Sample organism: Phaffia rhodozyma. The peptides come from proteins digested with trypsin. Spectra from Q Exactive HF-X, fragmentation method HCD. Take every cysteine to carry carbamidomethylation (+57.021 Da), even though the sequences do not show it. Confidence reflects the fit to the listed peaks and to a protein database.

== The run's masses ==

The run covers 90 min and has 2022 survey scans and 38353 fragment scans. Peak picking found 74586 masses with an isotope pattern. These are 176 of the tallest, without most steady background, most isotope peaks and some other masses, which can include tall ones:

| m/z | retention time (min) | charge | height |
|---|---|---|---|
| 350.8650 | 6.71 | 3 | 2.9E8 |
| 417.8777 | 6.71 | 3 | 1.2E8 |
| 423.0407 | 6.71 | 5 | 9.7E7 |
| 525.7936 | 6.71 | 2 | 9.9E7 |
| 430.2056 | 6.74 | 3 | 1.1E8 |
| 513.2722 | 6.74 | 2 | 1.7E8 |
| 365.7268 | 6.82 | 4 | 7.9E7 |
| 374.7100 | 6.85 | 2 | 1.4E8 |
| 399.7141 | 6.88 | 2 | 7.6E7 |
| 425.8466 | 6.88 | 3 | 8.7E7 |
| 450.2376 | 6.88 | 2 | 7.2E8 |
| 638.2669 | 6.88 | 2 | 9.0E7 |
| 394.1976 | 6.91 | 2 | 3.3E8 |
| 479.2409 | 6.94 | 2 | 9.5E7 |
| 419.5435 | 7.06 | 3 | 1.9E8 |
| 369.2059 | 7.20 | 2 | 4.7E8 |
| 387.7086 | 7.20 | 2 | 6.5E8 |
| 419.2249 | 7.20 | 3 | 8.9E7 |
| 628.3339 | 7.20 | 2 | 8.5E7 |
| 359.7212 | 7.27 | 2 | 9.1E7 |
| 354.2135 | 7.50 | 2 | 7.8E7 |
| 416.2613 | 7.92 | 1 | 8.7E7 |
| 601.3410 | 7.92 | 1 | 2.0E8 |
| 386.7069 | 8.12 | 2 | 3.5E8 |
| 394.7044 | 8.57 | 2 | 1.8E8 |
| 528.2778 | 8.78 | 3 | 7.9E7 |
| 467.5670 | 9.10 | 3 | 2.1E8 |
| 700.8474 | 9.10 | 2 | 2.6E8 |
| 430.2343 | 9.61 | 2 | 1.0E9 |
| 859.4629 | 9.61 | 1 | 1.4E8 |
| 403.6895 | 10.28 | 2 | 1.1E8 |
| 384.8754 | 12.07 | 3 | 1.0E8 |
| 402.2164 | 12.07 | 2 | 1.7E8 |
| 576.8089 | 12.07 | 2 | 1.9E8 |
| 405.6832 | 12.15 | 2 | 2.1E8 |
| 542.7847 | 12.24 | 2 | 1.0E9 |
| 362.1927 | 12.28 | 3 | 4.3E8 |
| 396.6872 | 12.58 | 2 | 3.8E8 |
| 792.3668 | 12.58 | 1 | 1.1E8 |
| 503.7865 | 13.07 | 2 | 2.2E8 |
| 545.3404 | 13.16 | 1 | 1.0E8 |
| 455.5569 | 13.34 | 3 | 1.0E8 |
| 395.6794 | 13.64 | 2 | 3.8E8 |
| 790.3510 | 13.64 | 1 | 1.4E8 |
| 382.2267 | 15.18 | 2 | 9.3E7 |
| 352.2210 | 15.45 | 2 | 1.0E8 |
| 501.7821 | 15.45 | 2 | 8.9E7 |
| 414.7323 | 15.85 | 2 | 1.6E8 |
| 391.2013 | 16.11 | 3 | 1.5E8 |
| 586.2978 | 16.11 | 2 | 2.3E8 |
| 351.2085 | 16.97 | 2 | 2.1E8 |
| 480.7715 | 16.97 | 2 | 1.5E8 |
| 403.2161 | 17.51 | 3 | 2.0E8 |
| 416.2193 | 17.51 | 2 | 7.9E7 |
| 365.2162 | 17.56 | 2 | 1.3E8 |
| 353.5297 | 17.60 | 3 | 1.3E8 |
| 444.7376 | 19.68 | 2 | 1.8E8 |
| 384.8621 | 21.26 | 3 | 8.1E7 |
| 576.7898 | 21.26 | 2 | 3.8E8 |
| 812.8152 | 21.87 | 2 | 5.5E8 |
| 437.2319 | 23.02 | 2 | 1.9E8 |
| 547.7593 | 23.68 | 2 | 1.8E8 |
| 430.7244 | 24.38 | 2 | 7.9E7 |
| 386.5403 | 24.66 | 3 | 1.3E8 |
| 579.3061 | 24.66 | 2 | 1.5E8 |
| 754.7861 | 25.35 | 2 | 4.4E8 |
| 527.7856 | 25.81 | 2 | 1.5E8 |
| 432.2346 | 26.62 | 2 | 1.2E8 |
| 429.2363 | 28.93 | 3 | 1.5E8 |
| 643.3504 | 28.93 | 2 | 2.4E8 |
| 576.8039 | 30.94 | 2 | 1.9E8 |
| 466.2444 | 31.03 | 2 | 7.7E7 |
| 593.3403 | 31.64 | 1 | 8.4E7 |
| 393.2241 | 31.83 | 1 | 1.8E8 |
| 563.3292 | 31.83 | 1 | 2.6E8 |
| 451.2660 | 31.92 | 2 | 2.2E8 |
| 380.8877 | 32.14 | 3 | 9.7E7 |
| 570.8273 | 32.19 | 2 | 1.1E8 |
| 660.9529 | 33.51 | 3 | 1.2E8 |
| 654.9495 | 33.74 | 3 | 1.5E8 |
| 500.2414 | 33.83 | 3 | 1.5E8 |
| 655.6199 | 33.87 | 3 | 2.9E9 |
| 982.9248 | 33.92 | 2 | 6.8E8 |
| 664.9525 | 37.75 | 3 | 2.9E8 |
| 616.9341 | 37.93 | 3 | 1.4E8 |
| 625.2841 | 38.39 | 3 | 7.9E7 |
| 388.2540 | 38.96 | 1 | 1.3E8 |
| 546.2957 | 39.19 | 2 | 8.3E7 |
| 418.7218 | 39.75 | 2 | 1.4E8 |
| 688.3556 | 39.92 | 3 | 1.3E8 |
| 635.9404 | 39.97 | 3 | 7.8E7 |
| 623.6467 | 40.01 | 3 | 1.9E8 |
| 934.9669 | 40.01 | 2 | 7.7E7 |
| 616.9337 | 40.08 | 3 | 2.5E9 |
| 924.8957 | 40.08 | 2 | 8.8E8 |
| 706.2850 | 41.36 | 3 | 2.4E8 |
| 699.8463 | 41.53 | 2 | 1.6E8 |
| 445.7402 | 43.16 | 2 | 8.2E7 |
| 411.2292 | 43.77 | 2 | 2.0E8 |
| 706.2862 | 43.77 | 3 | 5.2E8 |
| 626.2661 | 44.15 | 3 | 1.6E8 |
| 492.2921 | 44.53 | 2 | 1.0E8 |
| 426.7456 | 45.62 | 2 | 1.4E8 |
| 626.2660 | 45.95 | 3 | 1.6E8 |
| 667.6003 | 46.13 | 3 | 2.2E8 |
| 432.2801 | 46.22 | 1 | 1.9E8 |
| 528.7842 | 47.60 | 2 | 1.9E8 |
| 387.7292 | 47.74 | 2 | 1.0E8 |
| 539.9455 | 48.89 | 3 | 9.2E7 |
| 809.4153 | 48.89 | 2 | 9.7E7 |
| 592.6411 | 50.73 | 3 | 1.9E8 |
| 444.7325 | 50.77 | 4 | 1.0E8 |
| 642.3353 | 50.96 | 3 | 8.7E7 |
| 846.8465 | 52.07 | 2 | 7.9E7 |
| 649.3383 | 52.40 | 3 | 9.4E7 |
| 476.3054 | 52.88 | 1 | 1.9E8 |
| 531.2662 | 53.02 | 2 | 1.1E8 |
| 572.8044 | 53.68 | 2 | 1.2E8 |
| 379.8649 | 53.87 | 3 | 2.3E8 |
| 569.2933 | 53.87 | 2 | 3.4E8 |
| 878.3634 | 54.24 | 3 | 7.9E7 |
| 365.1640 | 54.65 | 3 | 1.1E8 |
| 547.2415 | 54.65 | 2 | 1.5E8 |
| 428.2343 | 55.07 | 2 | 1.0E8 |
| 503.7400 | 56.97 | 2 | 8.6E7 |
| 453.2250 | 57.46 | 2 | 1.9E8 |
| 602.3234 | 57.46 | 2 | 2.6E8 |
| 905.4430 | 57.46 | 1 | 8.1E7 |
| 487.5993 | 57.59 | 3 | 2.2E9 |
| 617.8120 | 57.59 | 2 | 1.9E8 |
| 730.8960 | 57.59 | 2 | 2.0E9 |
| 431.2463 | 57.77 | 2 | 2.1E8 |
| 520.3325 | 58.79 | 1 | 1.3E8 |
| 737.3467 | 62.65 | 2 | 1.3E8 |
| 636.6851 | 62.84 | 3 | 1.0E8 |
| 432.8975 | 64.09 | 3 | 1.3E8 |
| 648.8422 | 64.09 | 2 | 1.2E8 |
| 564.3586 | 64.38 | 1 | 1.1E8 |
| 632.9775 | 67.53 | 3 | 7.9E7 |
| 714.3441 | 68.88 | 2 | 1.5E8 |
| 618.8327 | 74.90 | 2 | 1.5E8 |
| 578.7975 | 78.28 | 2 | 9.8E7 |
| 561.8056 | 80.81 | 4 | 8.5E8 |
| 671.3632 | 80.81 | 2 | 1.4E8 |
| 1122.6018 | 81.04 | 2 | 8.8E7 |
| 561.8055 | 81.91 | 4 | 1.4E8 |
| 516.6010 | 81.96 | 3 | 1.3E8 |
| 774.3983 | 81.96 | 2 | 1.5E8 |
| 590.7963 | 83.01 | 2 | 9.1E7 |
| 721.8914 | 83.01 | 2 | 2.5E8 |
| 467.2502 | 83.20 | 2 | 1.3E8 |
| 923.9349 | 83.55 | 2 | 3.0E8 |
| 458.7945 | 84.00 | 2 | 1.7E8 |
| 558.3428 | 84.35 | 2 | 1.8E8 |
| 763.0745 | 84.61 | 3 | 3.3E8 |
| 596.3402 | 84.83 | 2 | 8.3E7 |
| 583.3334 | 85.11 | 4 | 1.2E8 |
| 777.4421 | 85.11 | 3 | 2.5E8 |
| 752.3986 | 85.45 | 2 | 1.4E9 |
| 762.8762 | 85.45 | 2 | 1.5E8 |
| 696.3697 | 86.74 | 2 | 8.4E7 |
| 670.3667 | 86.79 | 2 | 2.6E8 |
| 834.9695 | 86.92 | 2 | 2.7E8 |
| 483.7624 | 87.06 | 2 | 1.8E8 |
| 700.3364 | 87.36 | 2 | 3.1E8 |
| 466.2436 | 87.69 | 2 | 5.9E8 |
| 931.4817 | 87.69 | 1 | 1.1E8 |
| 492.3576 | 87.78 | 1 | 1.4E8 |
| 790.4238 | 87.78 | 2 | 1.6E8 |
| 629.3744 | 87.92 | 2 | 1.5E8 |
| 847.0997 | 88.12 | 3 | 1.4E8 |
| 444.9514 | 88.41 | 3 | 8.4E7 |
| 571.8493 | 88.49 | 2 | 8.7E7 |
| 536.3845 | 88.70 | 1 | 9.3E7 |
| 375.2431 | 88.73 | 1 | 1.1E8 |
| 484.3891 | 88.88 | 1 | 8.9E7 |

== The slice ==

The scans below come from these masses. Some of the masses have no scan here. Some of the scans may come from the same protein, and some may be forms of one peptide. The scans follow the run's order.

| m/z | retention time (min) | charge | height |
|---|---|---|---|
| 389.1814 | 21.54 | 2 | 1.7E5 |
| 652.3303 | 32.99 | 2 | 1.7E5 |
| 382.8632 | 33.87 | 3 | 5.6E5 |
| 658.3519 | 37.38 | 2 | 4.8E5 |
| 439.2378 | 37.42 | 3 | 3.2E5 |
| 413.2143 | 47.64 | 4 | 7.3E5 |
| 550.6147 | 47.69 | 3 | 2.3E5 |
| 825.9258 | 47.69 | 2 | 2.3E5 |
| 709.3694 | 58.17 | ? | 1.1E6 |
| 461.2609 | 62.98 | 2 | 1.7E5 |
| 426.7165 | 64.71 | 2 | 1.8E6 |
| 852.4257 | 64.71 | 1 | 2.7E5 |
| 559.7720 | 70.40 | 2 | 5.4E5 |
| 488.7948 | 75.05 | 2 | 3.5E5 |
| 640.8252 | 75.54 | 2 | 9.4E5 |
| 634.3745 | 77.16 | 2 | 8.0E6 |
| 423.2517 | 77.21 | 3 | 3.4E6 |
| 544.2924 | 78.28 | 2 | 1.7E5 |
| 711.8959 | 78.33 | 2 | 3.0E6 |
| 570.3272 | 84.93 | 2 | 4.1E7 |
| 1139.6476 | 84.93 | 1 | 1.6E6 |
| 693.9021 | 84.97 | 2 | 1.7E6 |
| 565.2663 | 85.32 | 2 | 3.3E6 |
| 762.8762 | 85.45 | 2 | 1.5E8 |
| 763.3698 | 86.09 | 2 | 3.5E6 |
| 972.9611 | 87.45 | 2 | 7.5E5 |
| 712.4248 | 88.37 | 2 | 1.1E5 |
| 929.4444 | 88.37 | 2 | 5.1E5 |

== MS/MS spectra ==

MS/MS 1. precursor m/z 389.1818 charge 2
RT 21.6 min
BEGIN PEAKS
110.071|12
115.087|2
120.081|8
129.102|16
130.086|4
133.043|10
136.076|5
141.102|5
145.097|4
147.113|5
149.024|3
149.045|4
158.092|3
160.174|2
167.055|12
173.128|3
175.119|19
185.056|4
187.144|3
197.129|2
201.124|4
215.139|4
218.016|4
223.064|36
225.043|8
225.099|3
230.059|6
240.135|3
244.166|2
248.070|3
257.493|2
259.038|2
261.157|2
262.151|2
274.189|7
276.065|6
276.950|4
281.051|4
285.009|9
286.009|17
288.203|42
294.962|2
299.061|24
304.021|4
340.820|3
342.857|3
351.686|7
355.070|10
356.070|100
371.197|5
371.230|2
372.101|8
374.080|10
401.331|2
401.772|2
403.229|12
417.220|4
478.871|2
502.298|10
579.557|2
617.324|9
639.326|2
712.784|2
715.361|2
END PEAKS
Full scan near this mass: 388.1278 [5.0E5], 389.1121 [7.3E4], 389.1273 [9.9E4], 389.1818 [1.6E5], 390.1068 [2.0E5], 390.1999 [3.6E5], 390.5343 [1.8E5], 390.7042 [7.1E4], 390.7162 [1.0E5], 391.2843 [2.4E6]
Fragment assignments: nothing assigned
Possible identities: no confident match

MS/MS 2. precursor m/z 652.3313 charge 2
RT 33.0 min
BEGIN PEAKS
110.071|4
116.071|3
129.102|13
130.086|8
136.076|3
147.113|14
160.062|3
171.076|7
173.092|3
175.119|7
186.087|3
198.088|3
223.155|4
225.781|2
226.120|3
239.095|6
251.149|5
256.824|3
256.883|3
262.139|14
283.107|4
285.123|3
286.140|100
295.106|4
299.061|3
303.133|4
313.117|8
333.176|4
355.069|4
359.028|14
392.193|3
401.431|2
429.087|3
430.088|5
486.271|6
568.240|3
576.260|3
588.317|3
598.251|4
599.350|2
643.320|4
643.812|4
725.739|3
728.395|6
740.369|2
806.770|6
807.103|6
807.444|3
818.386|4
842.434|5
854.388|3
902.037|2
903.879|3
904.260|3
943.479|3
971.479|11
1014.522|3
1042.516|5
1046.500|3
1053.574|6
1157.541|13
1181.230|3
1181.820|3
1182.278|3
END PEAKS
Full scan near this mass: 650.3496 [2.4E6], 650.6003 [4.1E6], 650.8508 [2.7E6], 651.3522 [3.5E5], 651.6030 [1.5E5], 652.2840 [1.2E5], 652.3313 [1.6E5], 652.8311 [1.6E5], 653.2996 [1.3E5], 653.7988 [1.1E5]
Fragment assignments: 129.102 y1-18, 130.086 y1-17, 147.113 y1, 262.139 y2, 333.176 y3, 486.271 b4, 576.260 y5, 599.350 b5, 643.320 p-18^2+, 643.812 p-17^2+, 728.395 b6, 818.386 y7, 842.434 b7, 943.479 a8, 971.479 b8, 1014.522 a9, 1042.516 b9, 1046.500 y9, 1157.541 b10
Possible identities:
* TRLDLENEADK	almost certain
Protein: Translation elongation factor EF-1 gamma (A0A0F7SRQ0, Phaffia rhodozyma)

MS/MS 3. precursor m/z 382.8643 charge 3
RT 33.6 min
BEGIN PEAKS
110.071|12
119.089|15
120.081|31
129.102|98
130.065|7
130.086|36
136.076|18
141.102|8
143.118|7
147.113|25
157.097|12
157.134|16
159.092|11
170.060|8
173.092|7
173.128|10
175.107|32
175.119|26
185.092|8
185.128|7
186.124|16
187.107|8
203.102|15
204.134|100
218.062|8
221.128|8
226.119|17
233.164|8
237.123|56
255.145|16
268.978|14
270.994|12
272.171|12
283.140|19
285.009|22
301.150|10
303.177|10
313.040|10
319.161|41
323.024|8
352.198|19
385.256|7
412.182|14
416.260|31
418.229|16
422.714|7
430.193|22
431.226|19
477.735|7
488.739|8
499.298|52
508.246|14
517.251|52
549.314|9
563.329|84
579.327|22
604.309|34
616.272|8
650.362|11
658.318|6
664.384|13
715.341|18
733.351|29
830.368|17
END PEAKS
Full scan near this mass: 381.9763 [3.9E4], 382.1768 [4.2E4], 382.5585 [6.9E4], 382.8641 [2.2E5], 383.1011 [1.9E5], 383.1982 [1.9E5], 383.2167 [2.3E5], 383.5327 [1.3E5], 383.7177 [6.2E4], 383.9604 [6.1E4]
Fragment assignments: 129.102 y1-18, 130.086 y1-17, 143.118 a2, 147.113 y1, 159.092 immonium W, 186.124 y2-18, 187.107 y2-17, 204.134 y2, 301.150 y3-18, 319.161 y3, 418.229 y4, 422.714 y7-17^2+, 430.193 int. GDKE, 431.226 y7^2+, 488.739 y8^2+, 508.246 y9-18^2+, 517.251 y9^2+, 604.309 y5, 715.341 y6-18, 733.351 y6
Possible identities:
* IGDKEWVDGK	almost certain
Protein: Translation elongation factor EF-1 gamma (A0A0F7SRQ0, Phaffia rhodozyma)

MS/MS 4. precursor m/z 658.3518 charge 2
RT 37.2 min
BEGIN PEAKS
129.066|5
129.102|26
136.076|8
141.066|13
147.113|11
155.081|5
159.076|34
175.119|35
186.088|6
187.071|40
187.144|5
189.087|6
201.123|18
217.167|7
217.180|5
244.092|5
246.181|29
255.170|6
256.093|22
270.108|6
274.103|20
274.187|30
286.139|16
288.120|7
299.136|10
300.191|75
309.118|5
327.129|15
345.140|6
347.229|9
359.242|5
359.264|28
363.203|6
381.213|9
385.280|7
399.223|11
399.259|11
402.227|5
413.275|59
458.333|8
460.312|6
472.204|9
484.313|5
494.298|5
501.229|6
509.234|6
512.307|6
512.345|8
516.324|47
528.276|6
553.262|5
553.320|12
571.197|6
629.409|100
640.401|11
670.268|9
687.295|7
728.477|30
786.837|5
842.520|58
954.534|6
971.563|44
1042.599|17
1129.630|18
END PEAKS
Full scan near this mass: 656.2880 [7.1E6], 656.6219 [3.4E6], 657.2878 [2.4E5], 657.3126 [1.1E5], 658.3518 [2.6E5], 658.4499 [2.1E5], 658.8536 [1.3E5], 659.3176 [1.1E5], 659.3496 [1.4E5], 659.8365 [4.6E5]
Fragment assignments: 159.076 a2, 175.119 y1, 187.071 b2, 244.092 int. EN, 256.093 b3-18, 270.108 int. ESA-18, 274.103 b3, 274.187 y2, 288.120 int. ESA, 327.129 b4-18, 345.140 b4, 516.324 y3, 571.197 b6-17, 629.409 y4, 670.268 b7-17, 687.295 b7, 728.477 y5, 842.520 y6, 954.534 y7-17, 971.563 y7, 1042.599 y8, 1129.630 y9
Possible identities:
* GESAENVLK[+114.0429]VR	almost certain
Protein: Uncharacterized conserved protein (A0A0F7SH70, Phaffia rhodozyma)

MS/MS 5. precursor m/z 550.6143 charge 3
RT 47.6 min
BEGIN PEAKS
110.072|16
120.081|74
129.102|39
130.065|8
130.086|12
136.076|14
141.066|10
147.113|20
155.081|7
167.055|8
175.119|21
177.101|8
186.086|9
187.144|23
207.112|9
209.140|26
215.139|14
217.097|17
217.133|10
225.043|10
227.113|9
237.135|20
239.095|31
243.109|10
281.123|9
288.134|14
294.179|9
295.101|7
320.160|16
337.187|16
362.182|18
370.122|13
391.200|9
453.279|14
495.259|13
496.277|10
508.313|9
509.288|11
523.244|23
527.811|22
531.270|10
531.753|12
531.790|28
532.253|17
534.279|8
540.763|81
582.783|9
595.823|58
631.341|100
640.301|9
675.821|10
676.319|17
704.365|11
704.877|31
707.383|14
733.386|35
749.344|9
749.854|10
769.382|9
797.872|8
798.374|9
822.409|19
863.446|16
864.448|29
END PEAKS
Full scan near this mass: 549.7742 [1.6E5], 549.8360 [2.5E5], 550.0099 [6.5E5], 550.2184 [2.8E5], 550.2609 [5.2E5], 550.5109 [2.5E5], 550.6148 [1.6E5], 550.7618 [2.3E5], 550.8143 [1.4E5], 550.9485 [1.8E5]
Against scan 3, the neutral mass is about 503.25 Da heavier. Recurring here: scan 3's y1. Moved by the same mass: that scan's y2 to 707.383 (y5 here), y3 to 822.409 (y6 here).
Fragment assignments: 120.081 immonium F, 129.102 y1-18, 130.086 y1-17, 147.113 y1, 294.179 y2, 391.200 y3-17, 707.383 y5, 822.409 y6
Possible identities:
* IGDKEWVDGK[+114.0429]NFK	highly likely
Protein: Translation elongation factor EF-1 gamma (A0A0F7SRQ0, Phaffia rhodozyma)

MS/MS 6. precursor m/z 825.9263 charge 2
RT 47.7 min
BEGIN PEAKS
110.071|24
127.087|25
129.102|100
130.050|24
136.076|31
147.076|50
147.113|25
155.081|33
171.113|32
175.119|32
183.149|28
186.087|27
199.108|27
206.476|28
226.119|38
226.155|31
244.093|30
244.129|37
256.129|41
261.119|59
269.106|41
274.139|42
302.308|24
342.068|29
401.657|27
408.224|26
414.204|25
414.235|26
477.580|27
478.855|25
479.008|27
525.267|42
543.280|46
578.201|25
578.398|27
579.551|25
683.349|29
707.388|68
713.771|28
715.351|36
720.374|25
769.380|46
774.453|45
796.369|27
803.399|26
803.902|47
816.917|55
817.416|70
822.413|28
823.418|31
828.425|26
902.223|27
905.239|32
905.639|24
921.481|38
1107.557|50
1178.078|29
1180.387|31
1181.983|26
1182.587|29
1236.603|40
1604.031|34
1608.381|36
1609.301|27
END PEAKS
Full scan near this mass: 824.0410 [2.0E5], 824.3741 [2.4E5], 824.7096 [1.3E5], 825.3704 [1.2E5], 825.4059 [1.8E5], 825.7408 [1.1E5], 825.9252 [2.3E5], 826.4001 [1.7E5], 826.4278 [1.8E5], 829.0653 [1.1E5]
Fragment assignments: 129.102 y1-18, 147.113 y1, 171.113 b2, 408.224 y3, 414.235 b4, 525.267 b5-18, 543.280 b5, 707.388 y5, 822.413 y6, 823.418 y6 isotope, 828.425 b7, 921.481 y7, 1107.557 y8, 1236.603 y9
Possible identities:
* IGDKEWVDGK[+114.0429]NFK with an M+1 precursor	highly likely
Protein: Translation elongation factor EF-1 gamma (A0A0F7SRQ0, Phaffia rhodozyma)

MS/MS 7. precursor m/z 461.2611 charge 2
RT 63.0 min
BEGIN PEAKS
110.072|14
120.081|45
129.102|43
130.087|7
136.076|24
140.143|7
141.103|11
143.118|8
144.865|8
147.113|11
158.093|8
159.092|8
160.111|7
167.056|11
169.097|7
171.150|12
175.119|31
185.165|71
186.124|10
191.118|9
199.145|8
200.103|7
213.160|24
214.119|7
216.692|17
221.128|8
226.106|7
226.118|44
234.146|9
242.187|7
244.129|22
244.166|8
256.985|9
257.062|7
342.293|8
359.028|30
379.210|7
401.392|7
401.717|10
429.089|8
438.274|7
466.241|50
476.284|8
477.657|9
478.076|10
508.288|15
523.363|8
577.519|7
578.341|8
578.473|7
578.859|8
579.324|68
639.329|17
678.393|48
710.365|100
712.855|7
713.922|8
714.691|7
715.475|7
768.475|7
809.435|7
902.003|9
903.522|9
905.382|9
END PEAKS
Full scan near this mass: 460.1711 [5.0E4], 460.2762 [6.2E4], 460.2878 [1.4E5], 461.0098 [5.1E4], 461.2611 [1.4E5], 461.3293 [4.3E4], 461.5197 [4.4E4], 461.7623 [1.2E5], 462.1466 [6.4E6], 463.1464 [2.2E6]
Fragment assignments: 120.081 immonium F, 158.093 y1-17, 175.119 y1, 226.118 b3-18, 244.129 b3, 379.210 y3, 438.274 b5-18, 466.241 y4, 579.324 y5, 678.393 y6
Possible identities:
* GSVVLSFGR	almost certain
Protein: Uncharacterized conserved protein (A0A0F7SH70, Phaffia rhodozyma)

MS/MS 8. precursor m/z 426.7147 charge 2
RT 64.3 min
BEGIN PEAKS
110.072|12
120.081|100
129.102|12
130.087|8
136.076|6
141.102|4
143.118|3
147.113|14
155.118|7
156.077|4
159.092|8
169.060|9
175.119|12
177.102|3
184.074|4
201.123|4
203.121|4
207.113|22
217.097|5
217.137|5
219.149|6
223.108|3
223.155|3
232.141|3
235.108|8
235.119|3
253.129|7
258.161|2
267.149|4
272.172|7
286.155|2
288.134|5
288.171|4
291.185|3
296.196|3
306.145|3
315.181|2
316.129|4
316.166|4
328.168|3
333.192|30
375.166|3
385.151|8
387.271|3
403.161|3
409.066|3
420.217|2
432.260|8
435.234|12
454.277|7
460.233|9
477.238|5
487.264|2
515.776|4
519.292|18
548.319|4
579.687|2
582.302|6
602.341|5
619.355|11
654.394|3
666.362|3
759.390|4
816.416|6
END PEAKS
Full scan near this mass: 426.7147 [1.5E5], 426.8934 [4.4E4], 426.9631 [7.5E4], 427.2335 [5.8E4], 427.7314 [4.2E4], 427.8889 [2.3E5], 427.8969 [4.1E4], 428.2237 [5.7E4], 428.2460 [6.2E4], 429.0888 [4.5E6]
Fragment assignments: 120.081 immonium F, 129.102 y1-18, 130.087 y1-17, 147.113 y1, 159.092 immonium W, 169.060 b2-18, 207.113 int. FS-28, 217.097 int. FS-18, 235.108 int. FS, 258.161 int. VW-28, 286.155 int. VW, 306.145 a3, 315.181 y2-18, 316.129 b3-18, 316.166 y2-17, 333.192 y2, 403.161 b4-18, 432.260 y3, 519.292 y4, 666.362 y5
Possible identities:
* EGFSVWK	almost certain
Protein: Translation elongation factor EF-1 gamma (A0A0F7SRQ0, Phaffia rhodozyma)

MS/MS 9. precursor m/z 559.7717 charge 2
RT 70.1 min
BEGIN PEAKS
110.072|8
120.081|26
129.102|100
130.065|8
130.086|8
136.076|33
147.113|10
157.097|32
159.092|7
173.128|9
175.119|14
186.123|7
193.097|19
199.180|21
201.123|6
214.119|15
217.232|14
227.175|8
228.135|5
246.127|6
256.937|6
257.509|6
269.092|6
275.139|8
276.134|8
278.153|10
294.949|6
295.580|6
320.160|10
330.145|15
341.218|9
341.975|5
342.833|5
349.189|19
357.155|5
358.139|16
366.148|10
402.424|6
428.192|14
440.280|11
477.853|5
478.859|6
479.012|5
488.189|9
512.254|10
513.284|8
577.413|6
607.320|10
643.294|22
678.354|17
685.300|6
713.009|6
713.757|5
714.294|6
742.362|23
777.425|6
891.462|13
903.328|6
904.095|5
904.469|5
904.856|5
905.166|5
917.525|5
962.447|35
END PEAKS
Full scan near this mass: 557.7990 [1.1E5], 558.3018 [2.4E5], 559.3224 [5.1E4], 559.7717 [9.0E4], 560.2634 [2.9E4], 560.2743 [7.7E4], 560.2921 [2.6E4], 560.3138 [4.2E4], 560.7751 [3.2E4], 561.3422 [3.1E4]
Fragment assignments: 129.102 a2, 130.086 y1-17, 136.076 immonium Y, 147.113 y1, 157.097 b2, 186.123 a3, 214.119 b3, 278.153 y2, 320.160 int. VGY, 349.189 y3, 366.148 int. MYA, 512.254 y4, 643.294 y5, 742.362 y6, 962.447 y8
Possible identities:
* GVGYVMYAMK	almost certain
Protein: Nucleolar protein fibrillarin NOP77 (RRM superfamily) (A0A0F7SQP4, Phaffia rhodozyma)

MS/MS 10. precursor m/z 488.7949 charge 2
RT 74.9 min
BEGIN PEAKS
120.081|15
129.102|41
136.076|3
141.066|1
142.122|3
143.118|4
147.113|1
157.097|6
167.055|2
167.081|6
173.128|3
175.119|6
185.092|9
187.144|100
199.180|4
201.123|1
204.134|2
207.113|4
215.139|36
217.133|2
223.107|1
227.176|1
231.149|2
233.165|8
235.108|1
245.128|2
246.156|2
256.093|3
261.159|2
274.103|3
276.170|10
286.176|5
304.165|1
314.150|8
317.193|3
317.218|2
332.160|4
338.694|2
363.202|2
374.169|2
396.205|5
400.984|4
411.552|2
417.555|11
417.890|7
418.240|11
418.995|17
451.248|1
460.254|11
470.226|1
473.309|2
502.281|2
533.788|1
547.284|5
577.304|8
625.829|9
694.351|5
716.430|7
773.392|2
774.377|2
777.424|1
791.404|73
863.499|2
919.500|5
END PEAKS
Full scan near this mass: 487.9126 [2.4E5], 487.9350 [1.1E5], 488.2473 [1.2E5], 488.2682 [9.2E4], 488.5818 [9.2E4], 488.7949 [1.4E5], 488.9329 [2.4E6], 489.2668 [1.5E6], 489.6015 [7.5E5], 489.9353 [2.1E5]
Fragment assignments: 120.081 immonium F, 129.102 y1-18, 147.113 y1, 204.134 y2, 233.165 a2, 261.159 b2, 317.218 y3, 473.309 y5, 716.430 y8, 863.499 y9
Possible identities:
* LFGSVGVLGK	more likely than not
Protein: Translation elongation factor EF-1 gamma (A0A0F7SRQ0, Phaffia rhodozyma), if the peptide is right

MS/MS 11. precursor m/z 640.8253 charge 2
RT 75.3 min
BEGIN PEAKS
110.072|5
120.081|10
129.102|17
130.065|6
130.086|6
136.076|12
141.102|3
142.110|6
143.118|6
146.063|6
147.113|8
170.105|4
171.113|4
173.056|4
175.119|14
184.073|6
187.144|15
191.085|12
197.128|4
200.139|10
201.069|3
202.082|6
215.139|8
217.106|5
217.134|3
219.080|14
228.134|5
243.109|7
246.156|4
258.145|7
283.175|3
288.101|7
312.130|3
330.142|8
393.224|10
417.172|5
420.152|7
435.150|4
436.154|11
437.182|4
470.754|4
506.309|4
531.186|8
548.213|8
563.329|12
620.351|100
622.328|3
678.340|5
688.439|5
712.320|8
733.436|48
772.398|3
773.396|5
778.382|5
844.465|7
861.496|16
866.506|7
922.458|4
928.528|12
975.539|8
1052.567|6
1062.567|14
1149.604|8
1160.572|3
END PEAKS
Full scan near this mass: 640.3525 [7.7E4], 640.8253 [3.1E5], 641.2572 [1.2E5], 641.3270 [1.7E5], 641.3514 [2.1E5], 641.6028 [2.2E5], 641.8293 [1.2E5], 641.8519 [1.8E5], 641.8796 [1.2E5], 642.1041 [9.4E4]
Fragment assignments: 120.081 immonium F, 143.118 int. IG-28, 171.113 int. IG, 175.119 y1, 184.073 int. SN-18, 191.085 a2, 201.069 b2-18, 202.082 int. SN, 219.080 b2, 228.134 int. IGG, 243.109 int. NQ, 246.156 y2, 288.101 b3-18, 312.130 int. SNQ-18, 330.142 int. SNQ, 393.224 y3, 417.172 int. SSNQ, 420.152 b4, 506.309 y4, 531.186 b5-17, 548.213 b5, 563.329 y5, 620.351 y6, 733.436 y7, 844.465 y8-17, 861.496 y8, 975.539 y9, 1062.567 y10, 1149.604 y11
Possible identities:
* MSSNQIGGLFAR	almost certain
Protein: Translation elongation factor EF-1 gamma (A0A0F7SRQ0, Phaffia rhodozyma)

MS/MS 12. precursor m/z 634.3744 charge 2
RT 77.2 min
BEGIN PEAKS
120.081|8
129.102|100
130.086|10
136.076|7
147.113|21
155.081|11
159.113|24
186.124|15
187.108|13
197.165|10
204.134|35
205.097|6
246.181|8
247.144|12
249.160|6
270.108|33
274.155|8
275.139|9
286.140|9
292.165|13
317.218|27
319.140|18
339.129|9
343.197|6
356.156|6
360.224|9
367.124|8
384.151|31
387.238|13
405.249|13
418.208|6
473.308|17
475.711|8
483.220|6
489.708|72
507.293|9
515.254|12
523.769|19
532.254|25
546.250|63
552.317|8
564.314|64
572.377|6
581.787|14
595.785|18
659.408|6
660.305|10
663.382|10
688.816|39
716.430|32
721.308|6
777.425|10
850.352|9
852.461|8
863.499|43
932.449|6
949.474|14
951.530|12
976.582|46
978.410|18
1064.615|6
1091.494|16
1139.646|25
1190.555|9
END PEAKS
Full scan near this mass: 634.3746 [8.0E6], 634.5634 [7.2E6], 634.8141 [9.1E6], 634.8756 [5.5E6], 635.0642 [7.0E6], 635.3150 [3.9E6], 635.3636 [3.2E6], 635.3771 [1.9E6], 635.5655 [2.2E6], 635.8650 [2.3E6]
Fragment assignments: 120.081 immonium F, 129.102 y1-18, 130.086 y1-17, 136.076 immonium Y, 147.113 y1, 186.124 y2-18, 187.108 y2-17, 204.134 y2, 274.155 b2-18, 275.139 b2-17, 292.165 b2, 317.218 y3, 343.197 int. SVGV, 387.238 b3-18, 405.249 b3, 473.308 y5, 552.317 b4, 572.377 y6, 659.408 y7, 716.430 y8, 777.425 b7-18, 852.461 b8, 863.499 y9, 951.530 b9, 976.582 y10, 1064.615 b10, 1139.646 y11
Possible identities:
* KYLFGSVGVLGK	almost certain
Protein: Translation elongation factor EF-1 gamma (A0A0F7SRQ0, Phaffia rhodozyma)

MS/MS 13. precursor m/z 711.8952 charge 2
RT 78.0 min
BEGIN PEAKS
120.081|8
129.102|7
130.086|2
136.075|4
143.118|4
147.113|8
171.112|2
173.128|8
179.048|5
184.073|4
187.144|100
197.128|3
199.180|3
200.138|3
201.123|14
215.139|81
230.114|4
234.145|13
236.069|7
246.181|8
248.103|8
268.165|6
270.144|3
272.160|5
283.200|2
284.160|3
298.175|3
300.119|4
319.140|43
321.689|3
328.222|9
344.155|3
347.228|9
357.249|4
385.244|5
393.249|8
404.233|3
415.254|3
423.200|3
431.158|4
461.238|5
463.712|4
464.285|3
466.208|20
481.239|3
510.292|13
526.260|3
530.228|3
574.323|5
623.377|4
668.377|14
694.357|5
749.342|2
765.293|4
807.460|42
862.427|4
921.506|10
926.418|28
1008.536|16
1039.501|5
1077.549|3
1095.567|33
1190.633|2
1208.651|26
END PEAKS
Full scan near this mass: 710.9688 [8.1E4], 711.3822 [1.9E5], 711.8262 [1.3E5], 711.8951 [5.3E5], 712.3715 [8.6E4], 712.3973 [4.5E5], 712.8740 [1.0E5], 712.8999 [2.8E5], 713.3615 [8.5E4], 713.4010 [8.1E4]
Fragment assignments: 129.102 y1-18, 130.086 y1-17, 136.075 immonium Y, 147.113 y1, 173.128 int. LS-28, 187.144 a2, 197.128 b2-18, 201.123 int. LS, 215.139 b2, 234.145 y2, 298.175 int. PSL, 328.222 b3, 347.228 y3, 404.233 y7^2+, 415.254 b4, 461.238 int. PSLY, 510.292 y4, 574.323 int. PSLYI, 623.377 y5, 807.460 y7, 921.506 y8, 1008.536 y9, 1077.549 y10-18, 1095.567 y10, 1190.633 y11-18, 1208.651 y11
Possible identities:
* TLLSSNPSLYISK	almost certain
Protein: Nucleolar protein fibrillarin NOP77 (RRM superfamily) (A0A0F7SQP4, Phaffia rhodozyma)

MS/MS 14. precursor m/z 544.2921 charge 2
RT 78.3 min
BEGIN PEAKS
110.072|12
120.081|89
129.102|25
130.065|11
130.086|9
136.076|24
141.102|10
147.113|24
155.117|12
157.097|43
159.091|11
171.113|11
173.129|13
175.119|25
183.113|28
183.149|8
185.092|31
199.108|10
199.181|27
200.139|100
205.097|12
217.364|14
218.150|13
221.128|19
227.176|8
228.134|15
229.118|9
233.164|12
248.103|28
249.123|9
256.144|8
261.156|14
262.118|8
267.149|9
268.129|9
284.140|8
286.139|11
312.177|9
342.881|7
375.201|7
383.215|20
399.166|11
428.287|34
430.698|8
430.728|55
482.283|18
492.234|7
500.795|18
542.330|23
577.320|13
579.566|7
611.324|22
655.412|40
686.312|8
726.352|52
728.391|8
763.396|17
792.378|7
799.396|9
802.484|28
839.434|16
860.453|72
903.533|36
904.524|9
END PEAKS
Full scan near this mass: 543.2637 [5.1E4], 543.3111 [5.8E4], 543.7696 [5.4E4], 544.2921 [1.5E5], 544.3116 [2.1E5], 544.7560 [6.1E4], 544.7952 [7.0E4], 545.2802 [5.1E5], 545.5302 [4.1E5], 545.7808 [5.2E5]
Fragment assignments: 129.102 y1-18, 130.086 y1-17, 147.113 y1, 159.091 immonium W, 200.139 a2, 228.134 b2, 399.166 int. PWD, 430.728 y7^2+, 577.320 y5, 763.396 y6, 860.453 y7
Possible identities:
* NLPWDTTLK	more likely than not
Protein: Nucleolar protein fibrillarin NOP77 (RRM superfamily) (A0A0F7SQP4, Phaffia rhodozyma), if the peptide is right

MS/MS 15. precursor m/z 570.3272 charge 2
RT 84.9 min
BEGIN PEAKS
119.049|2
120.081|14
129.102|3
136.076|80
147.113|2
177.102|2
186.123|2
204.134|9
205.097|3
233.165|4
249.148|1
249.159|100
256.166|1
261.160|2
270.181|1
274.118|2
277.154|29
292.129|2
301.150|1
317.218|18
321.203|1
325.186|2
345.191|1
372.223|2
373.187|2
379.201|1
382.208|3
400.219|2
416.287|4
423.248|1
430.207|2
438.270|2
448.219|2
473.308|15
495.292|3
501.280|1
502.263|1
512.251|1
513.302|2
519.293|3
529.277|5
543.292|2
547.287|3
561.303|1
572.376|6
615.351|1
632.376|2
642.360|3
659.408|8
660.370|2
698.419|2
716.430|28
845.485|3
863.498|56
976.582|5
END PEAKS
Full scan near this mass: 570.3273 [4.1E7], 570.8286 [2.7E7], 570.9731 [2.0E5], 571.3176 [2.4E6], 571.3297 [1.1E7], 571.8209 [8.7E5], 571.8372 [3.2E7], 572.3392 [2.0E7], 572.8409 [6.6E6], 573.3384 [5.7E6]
Relative to scan 12, the neutral mass is about 128.09 Da lighter. Recurring here: scan 12's y2, y3, y5, y6, y7, y8, y9 and y10. Shifted by that mass: scan 12's b3 to 277.154 (b2 here).
Fragment assignments: 120.081 immonium F, 129.102 y1-18, 136.076 immonium Y, 147.113 y1, 177.102 int. FG-28, 186.123 y2-18, 204.134 y2, 205.097 int. FG, 233.165 int. LF-28, 249.159 a2, 256.166 int. VGV, 261.160 int. LF, 270.181 int. GVL, 274.118 int. FGS-18, 277.154 b2, 292.129 int. FGS, 301.150 int. GSVG, 317.218 y3, 321.203 y7-18^2+, 416.287 y4, 423.248 y9-18^2+, 473.308 y5, 572.376 y6, 659.408 y7, 698.419 y8-18, 716.430 y8, 845.485 y9-18, 863.498 y9, 976.582 y10
Possible identities:
* YLFGSVGVLGK	almost certain
Protein: Translation elongation factor EF-1 gamma (A0A0F7SRQ0, Phaffia rhodozyma)

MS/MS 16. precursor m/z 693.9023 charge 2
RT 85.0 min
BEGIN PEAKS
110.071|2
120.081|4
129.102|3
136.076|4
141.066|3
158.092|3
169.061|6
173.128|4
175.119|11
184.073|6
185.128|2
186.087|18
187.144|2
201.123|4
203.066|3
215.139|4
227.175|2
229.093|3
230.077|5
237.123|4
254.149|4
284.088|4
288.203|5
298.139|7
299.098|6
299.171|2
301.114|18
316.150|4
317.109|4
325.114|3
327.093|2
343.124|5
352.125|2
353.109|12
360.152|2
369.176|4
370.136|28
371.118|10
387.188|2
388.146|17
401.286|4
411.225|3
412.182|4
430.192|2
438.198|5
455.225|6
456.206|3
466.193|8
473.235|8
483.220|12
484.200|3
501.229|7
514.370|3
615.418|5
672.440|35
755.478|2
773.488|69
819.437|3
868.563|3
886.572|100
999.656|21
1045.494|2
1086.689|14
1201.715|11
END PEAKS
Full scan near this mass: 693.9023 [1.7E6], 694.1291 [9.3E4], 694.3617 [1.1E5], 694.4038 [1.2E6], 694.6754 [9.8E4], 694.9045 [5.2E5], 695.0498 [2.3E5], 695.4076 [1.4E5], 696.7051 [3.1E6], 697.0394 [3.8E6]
Fragment assignments: 158.092 a2, 169.061 b2-17, 173.128 int. SI-28, 175.119 y1, 186.087 b2, 187.144 int. IT-28, 201.123 int. SI, 203.066 int. DS, 215.139 int. IT, 227.175 int. II, 230.077 int. ND, 284.088 b3-17, 288.203 y2, 298.139 int. DSI-18, 299.098 int. NDS-18, 301.114 b3, 316.150 int. DSI, 317.109 int. NDS, 360.152 a4, 370.136 b4-18, 371.118 b4-17, 388.146 b4, 401.286 y3, 430.192 int. NDSI, 473.235 a5, 483.220 b5-18, 484.200 b5-17, 501.229 b5, 514.370 y4, 615.418 y5, 672.440 y6, 755.478 y7-18, 773.488 y7, 868.563 y8-18, 886.572 y8, 999.656 y9, 1086.689 y10, 1201.715 y11
Possible identities:
* ANDSIITGTLILR	almost certain
Protein: Translation elongation factor EF-1 gamma (A0A0F7SRQ0, Phaffia rhodozyma)

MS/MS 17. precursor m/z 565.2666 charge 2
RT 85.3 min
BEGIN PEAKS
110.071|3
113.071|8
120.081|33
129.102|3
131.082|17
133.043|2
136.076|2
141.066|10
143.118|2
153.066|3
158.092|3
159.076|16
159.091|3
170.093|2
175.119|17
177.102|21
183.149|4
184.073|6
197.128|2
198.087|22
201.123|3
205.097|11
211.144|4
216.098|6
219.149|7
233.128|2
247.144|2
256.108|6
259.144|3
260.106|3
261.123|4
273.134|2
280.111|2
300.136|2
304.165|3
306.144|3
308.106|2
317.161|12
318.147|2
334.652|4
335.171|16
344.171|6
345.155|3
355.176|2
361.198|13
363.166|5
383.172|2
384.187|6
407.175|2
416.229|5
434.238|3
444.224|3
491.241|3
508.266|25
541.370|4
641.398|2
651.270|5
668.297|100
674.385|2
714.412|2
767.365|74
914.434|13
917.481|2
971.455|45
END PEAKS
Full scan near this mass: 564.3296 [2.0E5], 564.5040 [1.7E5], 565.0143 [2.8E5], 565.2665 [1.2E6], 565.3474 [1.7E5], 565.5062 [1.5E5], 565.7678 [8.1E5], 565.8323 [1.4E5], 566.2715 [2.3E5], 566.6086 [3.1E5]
Fragment assignments: 120.081 immonium F, 131.082 a2, 133.043 immonium C(cam), 141.066 b2-18, 158.092 y1-17, 159.076 b2, 159.091 immonium W, 175.119 y1, 177.102 int. GF-28, 198.087 b3-18, 205.097 int. GF, 216.098 b3, 219.149 int. FV-28, 247.144 int. FV, 260.106 int. VC, 280.111 int. CF-28, 304.165 int. GFV, 306.144 int. TGF, 308.106 int. CF, 334.652 y4^2+, 335.171 a4, 344.171 y2-17, 345.155 b4-18, 361.198 y2, 363.166 b4, 384.187 y5^2+, 407.175 int. FVC, 444.224 b5-18, 491.241 y3-17, 508.266 y3, 651.270 y4-17, 668.297 y4, 767.365 y5, 914.434 y6, 971.455 y7
Possible identities:
* GTGFVCFWR	almost certain
Protein: Nucleolar protein fibrillarin NOP77 (RRM superfamily) (A0A0F7SQP4, Phaffia rhodozyma)

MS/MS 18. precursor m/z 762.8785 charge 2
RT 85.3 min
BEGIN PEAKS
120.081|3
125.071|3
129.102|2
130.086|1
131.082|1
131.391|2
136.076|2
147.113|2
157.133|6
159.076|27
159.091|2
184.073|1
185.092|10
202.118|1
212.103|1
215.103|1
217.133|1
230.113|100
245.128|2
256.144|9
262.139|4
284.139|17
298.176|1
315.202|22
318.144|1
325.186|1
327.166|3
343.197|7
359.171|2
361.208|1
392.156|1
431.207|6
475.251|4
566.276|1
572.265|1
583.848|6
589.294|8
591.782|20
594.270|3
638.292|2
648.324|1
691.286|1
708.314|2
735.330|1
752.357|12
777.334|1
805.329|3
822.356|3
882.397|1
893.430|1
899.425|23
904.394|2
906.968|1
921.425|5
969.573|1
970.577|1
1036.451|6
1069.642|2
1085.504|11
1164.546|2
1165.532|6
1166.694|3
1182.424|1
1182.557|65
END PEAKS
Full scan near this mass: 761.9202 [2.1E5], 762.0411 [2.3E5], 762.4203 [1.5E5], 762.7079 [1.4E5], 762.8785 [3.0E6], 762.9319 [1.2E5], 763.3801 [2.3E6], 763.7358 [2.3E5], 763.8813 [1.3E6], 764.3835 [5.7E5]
Fragment assignments: 120.081 immonium F, 129.102 y1-18, 130.086 y1-17, 131.082 a2, 136.076 immonium Y, 147.113 y1, 159.076 b2, 159.091 immonium W, 202.118 a3, 212.103 b3-18, 215.103 int. VD, 230.113 b3, 256.144 int. PW-28, 262.139 y2, 284.139 int. PW, 315.202 a4, 325.186 b4-18, 343.197 b4, 361.208 y3, 392.156 int. YNN, 431.207 int. PWF, 475.251 y4, 572.265 y5-17, 589.294 y5, 591.782 y9^2+, 594.270 int. PWFY, 648.324 y10^2+, 708.314 int. PWFYN, 735.330 y6-17, 752.357 y6, 822.356 int. PWFYNN, 882.397 y7-17, 899.425 y7, 1085.504 y8, 1164.546 b10, 1165.532 y9-17, 1182.557 y9
Possible identities:
* TGAIPWFYNNVDK	almost certain
Protein: Translation elongation factor EF-1 gamma (A0A0F7SRQ0, Phaffia rhodozyma)

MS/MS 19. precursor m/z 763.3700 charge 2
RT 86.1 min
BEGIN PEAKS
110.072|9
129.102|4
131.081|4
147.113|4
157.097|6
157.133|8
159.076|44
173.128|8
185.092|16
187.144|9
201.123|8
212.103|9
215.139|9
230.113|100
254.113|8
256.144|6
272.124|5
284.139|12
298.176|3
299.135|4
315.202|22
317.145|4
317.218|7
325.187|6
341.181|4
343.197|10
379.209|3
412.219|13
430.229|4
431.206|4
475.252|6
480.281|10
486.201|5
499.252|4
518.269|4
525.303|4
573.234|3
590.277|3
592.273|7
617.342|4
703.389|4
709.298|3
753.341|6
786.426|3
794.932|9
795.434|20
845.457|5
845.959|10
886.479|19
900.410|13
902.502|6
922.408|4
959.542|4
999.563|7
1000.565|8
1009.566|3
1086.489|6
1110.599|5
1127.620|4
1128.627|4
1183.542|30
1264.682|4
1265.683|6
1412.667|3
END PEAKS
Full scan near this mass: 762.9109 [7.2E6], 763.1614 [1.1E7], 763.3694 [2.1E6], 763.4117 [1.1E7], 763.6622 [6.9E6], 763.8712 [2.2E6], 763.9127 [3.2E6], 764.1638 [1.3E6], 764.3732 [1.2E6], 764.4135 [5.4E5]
Compared with scan 18, this peptide measures about 0.98 Da heavier. The peaks in common include that scan's b2, b3, b4, y1 and y4. Moved by the same mass: scan 18's y5 to 590.277, y6 to 753.341, y7 to 900.410, y8 to 1086.489, y9 to 1183.542.
Fragment assignments: 129.102 y1-18, 131.081 a2, 147.113 y1, 159.076 b2, 212.103 b3-18, 230.113 b3, 256.144 int. PW-28, 284.139 int. PW, 315.202 a4, 325.187 b4-18, 343.197 b4, 431.206 int. PWF, 475.252 y4, 590.277 y5, 592.273 y9^2+, 709.298 int. PWFYN[+0.9840], 753.341 y6, 900.410 y7, 1086.489 y8, 1183.542 y9
Possible identities:
* TGAIPWFYN[+0.9840]NVDK	highly likely
Protein: Translation elongation factor EF-1 gamma (A0A0F7SRQ0, Phaffia rhodozyma)

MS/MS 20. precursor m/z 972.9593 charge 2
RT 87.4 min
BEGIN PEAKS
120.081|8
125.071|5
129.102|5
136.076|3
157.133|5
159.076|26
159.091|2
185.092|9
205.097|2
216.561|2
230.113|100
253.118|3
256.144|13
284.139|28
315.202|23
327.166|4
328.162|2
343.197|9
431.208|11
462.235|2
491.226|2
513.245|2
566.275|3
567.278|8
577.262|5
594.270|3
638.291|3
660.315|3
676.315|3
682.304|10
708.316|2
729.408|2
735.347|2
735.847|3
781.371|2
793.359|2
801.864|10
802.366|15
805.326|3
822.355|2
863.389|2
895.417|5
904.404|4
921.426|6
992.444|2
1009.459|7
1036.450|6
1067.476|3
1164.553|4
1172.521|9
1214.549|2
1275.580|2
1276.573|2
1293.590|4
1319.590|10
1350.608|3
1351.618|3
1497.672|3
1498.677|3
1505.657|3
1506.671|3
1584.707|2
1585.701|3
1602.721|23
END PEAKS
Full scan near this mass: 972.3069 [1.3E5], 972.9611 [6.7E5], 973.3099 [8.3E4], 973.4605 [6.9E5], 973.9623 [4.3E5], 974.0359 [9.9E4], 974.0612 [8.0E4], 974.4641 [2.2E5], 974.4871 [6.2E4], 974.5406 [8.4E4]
Compared with scan 18, this peptide measures about 420.16 Da heavier. Shared peaks include that scan's b2, b3, b4 and b10. Moved by the same mass: scan 18's y1 to 567.278 (y5 here), y2 to 682.304 (y6 here), y3 to 781.371 (y7 here), y4 to 895.417 (y8 here), y5 to 1009.459 (y9 here).
Fragment assignments: 120.081 immonium F, 136.076 immonium Y, 159.076 b2, 159.091 immonium W, 205.097 int. GF, 230.113 b3, 253.118 y2, 256.144 int. PW-28, 284.139 int. PW, 315.202 a4, 328.162 int. NNV, 343.197 b4, 431.208 int. PWF, 462.235 int. KEGF, 491.226 int. YNNV, 567.278 y5, 594.270 int. PWFY, 682.304 y6, 708.316 int. PWFYN, 781.371 y7, 801.864 y13^2+, 802.366 y13^2+ isotope, 822.355 int. PWFYNN, 895.417 y8, 1009.459 y9, 1164.553 b10, 1172.521 y10, 1319.590 y11, 1505.657 y12, 1506.671 y12 isotope, 1584.707 y13-18, 1585.701 y13-17, 1602.721 y13
Possible identities:
* TGAIPWFYNNVDKEGFS	almost certain
Protein: Translation elongation factor EF-1 gamma (A0A0F7SRQ0, Phaffia rhodozyma)

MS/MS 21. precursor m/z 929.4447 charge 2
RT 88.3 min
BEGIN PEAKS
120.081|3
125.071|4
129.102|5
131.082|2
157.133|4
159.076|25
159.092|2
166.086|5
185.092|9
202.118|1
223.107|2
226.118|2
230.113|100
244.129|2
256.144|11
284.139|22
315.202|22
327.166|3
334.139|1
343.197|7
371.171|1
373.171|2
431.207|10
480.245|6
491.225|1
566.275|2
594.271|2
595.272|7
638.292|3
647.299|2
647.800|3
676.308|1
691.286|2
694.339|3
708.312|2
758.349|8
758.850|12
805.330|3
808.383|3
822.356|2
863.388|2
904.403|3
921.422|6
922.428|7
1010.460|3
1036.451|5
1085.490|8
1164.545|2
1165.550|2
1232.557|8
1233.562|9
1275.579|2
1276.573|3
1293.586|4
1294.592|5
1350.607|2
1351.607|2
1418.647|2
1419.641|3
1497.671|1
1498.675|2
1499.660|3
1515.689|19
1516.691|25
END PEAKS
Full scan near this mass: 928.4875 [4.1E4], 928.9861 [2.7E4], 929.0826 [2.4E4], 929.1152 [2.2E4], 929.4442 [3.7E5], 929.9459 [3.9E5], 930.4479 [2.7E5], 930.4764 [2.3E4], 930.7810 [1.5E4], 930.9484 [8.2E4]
Against scan 20, the neutral mass is about 87.03 Da lighter. Shared peaks include that scan's b2, b3, b4 and b10. Moved by the same mass: scan 20's y2 to 166.086 (y1 here), y5 to 480.245 (y4 here), y6 to 595.272 (y5 here), y7 to 694.339 (y6 here), y8 to 808.383 (y7 here).
Fragment assignments: 120.081 immonium F, 131.082 a2, 159.076 b2, 159.092 immonium W, 166.086 y1, 202.118 a3, 223.107 y2, 230.113 b3, 244.129 int. DK, 256.144 int. PW-28, 284.139 int. PW, 315.202 a4, 334.139 y3-18, 343.197 b4, 373.171 int. DKE, 431.207 int. PWF, 480.245 y4, 491.225 int. YNNV, 594.271 int. PWFY, 595.272 y5, 694.339 y6, 708.312 int. PWFYN, 758.349 y12^2+, 758.850 y12^2+ isotope, 808.383 y7, 822.356 int. PWFYNN, 922.428 y8, 1085.490 y9, 1164.545 b10, 1165.550 b10 isotope, 1232.557 y10, 1233.562 y10 isotope, 1418.647 y11, 1419.641 y11 isotope, 1497.671 y12-18, 1498.675 y12-17, 1515.689 y12, 1516.691 y12 isotope
Possible identities:
* TGAIPWFYNNVDKEGF	almost certain
Protein: Translation elongation factor EF-1 gamma (A0A0F7SRQ0, Phaffia rhodozyma)

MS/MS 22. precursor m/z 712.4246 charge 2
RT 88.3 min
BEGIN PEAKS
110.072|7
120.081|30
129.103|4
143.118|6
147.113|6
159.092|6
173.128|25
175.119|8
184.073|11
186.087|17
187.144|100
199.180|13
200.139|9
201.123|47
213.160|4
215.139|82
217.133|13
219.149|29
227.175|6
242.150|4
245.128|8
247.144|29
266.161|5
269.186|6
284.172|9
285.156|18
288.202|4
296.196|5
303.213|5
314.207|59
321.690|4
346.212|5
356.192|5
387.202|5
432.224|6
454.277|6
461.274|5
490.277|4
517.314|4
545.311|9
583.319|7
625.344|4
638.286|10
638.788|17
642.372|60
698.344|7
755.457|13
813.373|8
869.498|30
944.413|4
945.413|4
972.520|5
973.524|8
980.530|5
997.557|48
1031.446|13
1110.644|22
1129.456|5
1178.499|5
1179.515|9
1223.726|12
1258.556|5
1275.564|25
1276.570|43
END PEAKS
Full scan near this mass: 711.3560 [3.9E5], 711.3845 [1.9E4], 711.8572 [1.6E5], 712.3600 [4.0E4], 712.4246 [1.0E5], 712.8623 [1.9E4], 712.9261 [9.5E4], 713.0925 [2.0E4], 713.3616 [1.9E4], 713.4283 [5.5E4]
Fragment assignments: 159.092 immonium W, 173.128 a2, 175.119 y1, 201.123 b2, 288.202 y2, 296.196 b3-18, 314.207 b3, 356.192 int. IQN, 625.344 y5-17, 642.372 y5, 755.457 y6, 869.498 y7, 980.530 y8-17, 997.557 y8, 1110.644 y9, 1223.726 y10
Possible identities:
* TVLIQNIPAWLR	almost certain
Protein: Uncharacterized conserved protein (A0A0F7SH70, Phaffia rhodozyma)

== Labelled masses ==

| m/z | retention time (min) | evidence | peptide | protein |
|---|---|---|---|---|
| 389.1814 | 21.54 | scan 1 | unassigned | - |
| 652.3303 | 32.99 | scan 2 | TRLDLENEADK | Translation elongation factor EF-1 gamma (A0A0F7SRQ0) |
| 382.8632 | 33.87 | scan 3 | IGDKEWVDGK | Translation elongation factor EF-1 gamma (A0A0F7SRQ0) |
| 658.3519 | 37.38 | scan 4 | GESAENVLK[+114.0429]VR | Uncharacterized conserved protein (A0A0F7SH70) |
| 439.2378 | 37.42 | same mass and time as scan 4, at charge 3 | GESAENVLK[+114.0429]VR | Uncharacterized conserved protein (A0A0F7SH70) |
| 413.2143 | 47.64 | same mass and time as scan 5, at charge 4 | IGDKEWVDGK[+114.0429]NFK | Translation elongation factor EF-1 gamma (A0A0F7SRQ0) |
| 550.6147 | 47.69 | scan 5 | IGDKEWVDGK[+114.0429]NFK | Translation elongation factor EF-1 gamma (A0A0F7SRQ0) |
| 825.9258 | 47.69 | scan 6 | IGDKEWVDGK[+114.0429]NFK with an M+1 precursor | Translation elongation factor EF-1 gamma (A0A0F7SRQ0) |
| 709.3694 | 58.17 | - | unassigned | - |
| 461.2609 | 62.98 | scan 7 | GSVVLSFGR | Uncharacterized conserved protein (A0A0F7SH70) |
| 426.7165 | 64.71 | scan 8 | EGFSVWK | Translation elongation factor EF-1 gamma (A0A0F7SRQ0) |
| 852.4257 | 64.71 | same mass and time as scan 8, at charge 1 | EGFSVWK | Translation elongation factor EF-1 gamma (A0A0F7SRQ0) |
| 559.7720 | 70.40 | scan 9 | GVGYVMYAMK | Nucleolar protein fibrillarin NOP77 (RRM superfamily) (A0A0F7SQP4) |
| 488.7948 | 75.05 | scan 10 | LFGSVGVLGK (uncertain) | Translation elongation factor EF-1 gamma (A0A0F7SRQ0), if the peptide is right |
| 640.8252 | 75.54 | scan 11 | MSSNQIGGLFAR | Translation elongation factor EF-1 gamma (A0A0F7SRQ0) |
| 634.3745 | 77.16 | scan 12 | KYLFGSVGVLGK | Translation elongation factor EF-1 gamma (A0A0F7SRQ0) |
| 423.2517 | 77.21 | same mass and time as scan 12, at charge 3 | KYLFGSVGVLGK | Translation elongation factor EF-1 gamma (A0A0F7SRQ0) |
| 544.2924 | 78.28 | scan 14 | NLPWDTTLK (uncertain) | Nucleolar protein fibrillarin NOP77 (RRM superfamily) (A0A0F7SQP4), if the peptide is right |
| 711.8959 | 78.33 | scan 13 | TLLSSNPSLYISK | Nucleolar protein fibrillarin NOP77 (RRM superfamily) (A0A0F7SQP4) |
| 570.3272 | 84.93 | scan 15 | YLFGSVGVLGK | Translation elongation factor EF-1 gamma (A0A0F7SRQ0) |
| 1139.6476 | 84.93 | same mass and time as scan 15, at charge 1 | YLFGSVGVLGK | Translation elongation factor EF-1 gamma (A0A0F7SRQ0) |
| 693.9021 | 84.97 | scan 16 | ANDSIITGTLILR | Translation elongation factor EF-1 gamma (A0A0F7SRQ0) |
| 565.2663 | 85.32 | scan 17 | GTGFVCFWR | Nucleolar protein fibrillarin NOP77 (RRM superfamily) (A0A0F7SQP4) |
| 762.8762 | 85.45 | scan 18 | TGAIPWFYNNVDK | Translation elongation factor EF-1 gamma (A0A0F7SRQ0) |
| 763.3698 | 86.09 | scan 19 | TGAIPWFYN[+0.9840]NVDK | Translation elongation factor EF-1 gamma (A0A0F7SRQ0) |
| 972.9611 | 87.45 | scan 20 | TGAIPWFYNNVDKEGFS | Translation elongation factor EF-1 gamma (A0A0F7SRQ0) |
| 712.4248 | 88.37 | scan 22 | TVLIQNIPAWLR | Uncharacterized conserved protein (A0A0F7SH70) |
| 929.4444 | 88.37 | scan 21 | TGAIPWFYNNVDKEGF | Translation elongation factor EF-1 gamma (A0A0F7SRQ0) |

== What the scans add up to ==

- Scans 2, 3, 5, 6, 8, 11, 12, 15, 16, 18, 19, 20 and 21: 11 peptides of Translation elongation factor EF-1 gamma (A0A0F7SRQ0, Phaffia rhodozyma). These scans cover residues 286-305, 319-330, 336-360, 380-390 and 403-415 of its 415 residues. Scan 10 may belong here too.
- Scans 4, 7 and 22: 3 peptides of Uncharacterized conserved protein (A0A0F7SH70, Phaffia rhodozyma). These scans cover residues 205-216, 758-768 and 870-878 of its 1051 residues.
- Scans 9, 13 and 17: 3 peptides of Nucleolar protein fibrillarin NOP77 (RRM superfamily) (A0A0F7SQP4, Phaffia rhodozyma). These scans cover residues 63-72, 452-460 and 589-601 of its 955 residues. Scan 14 may belong here too.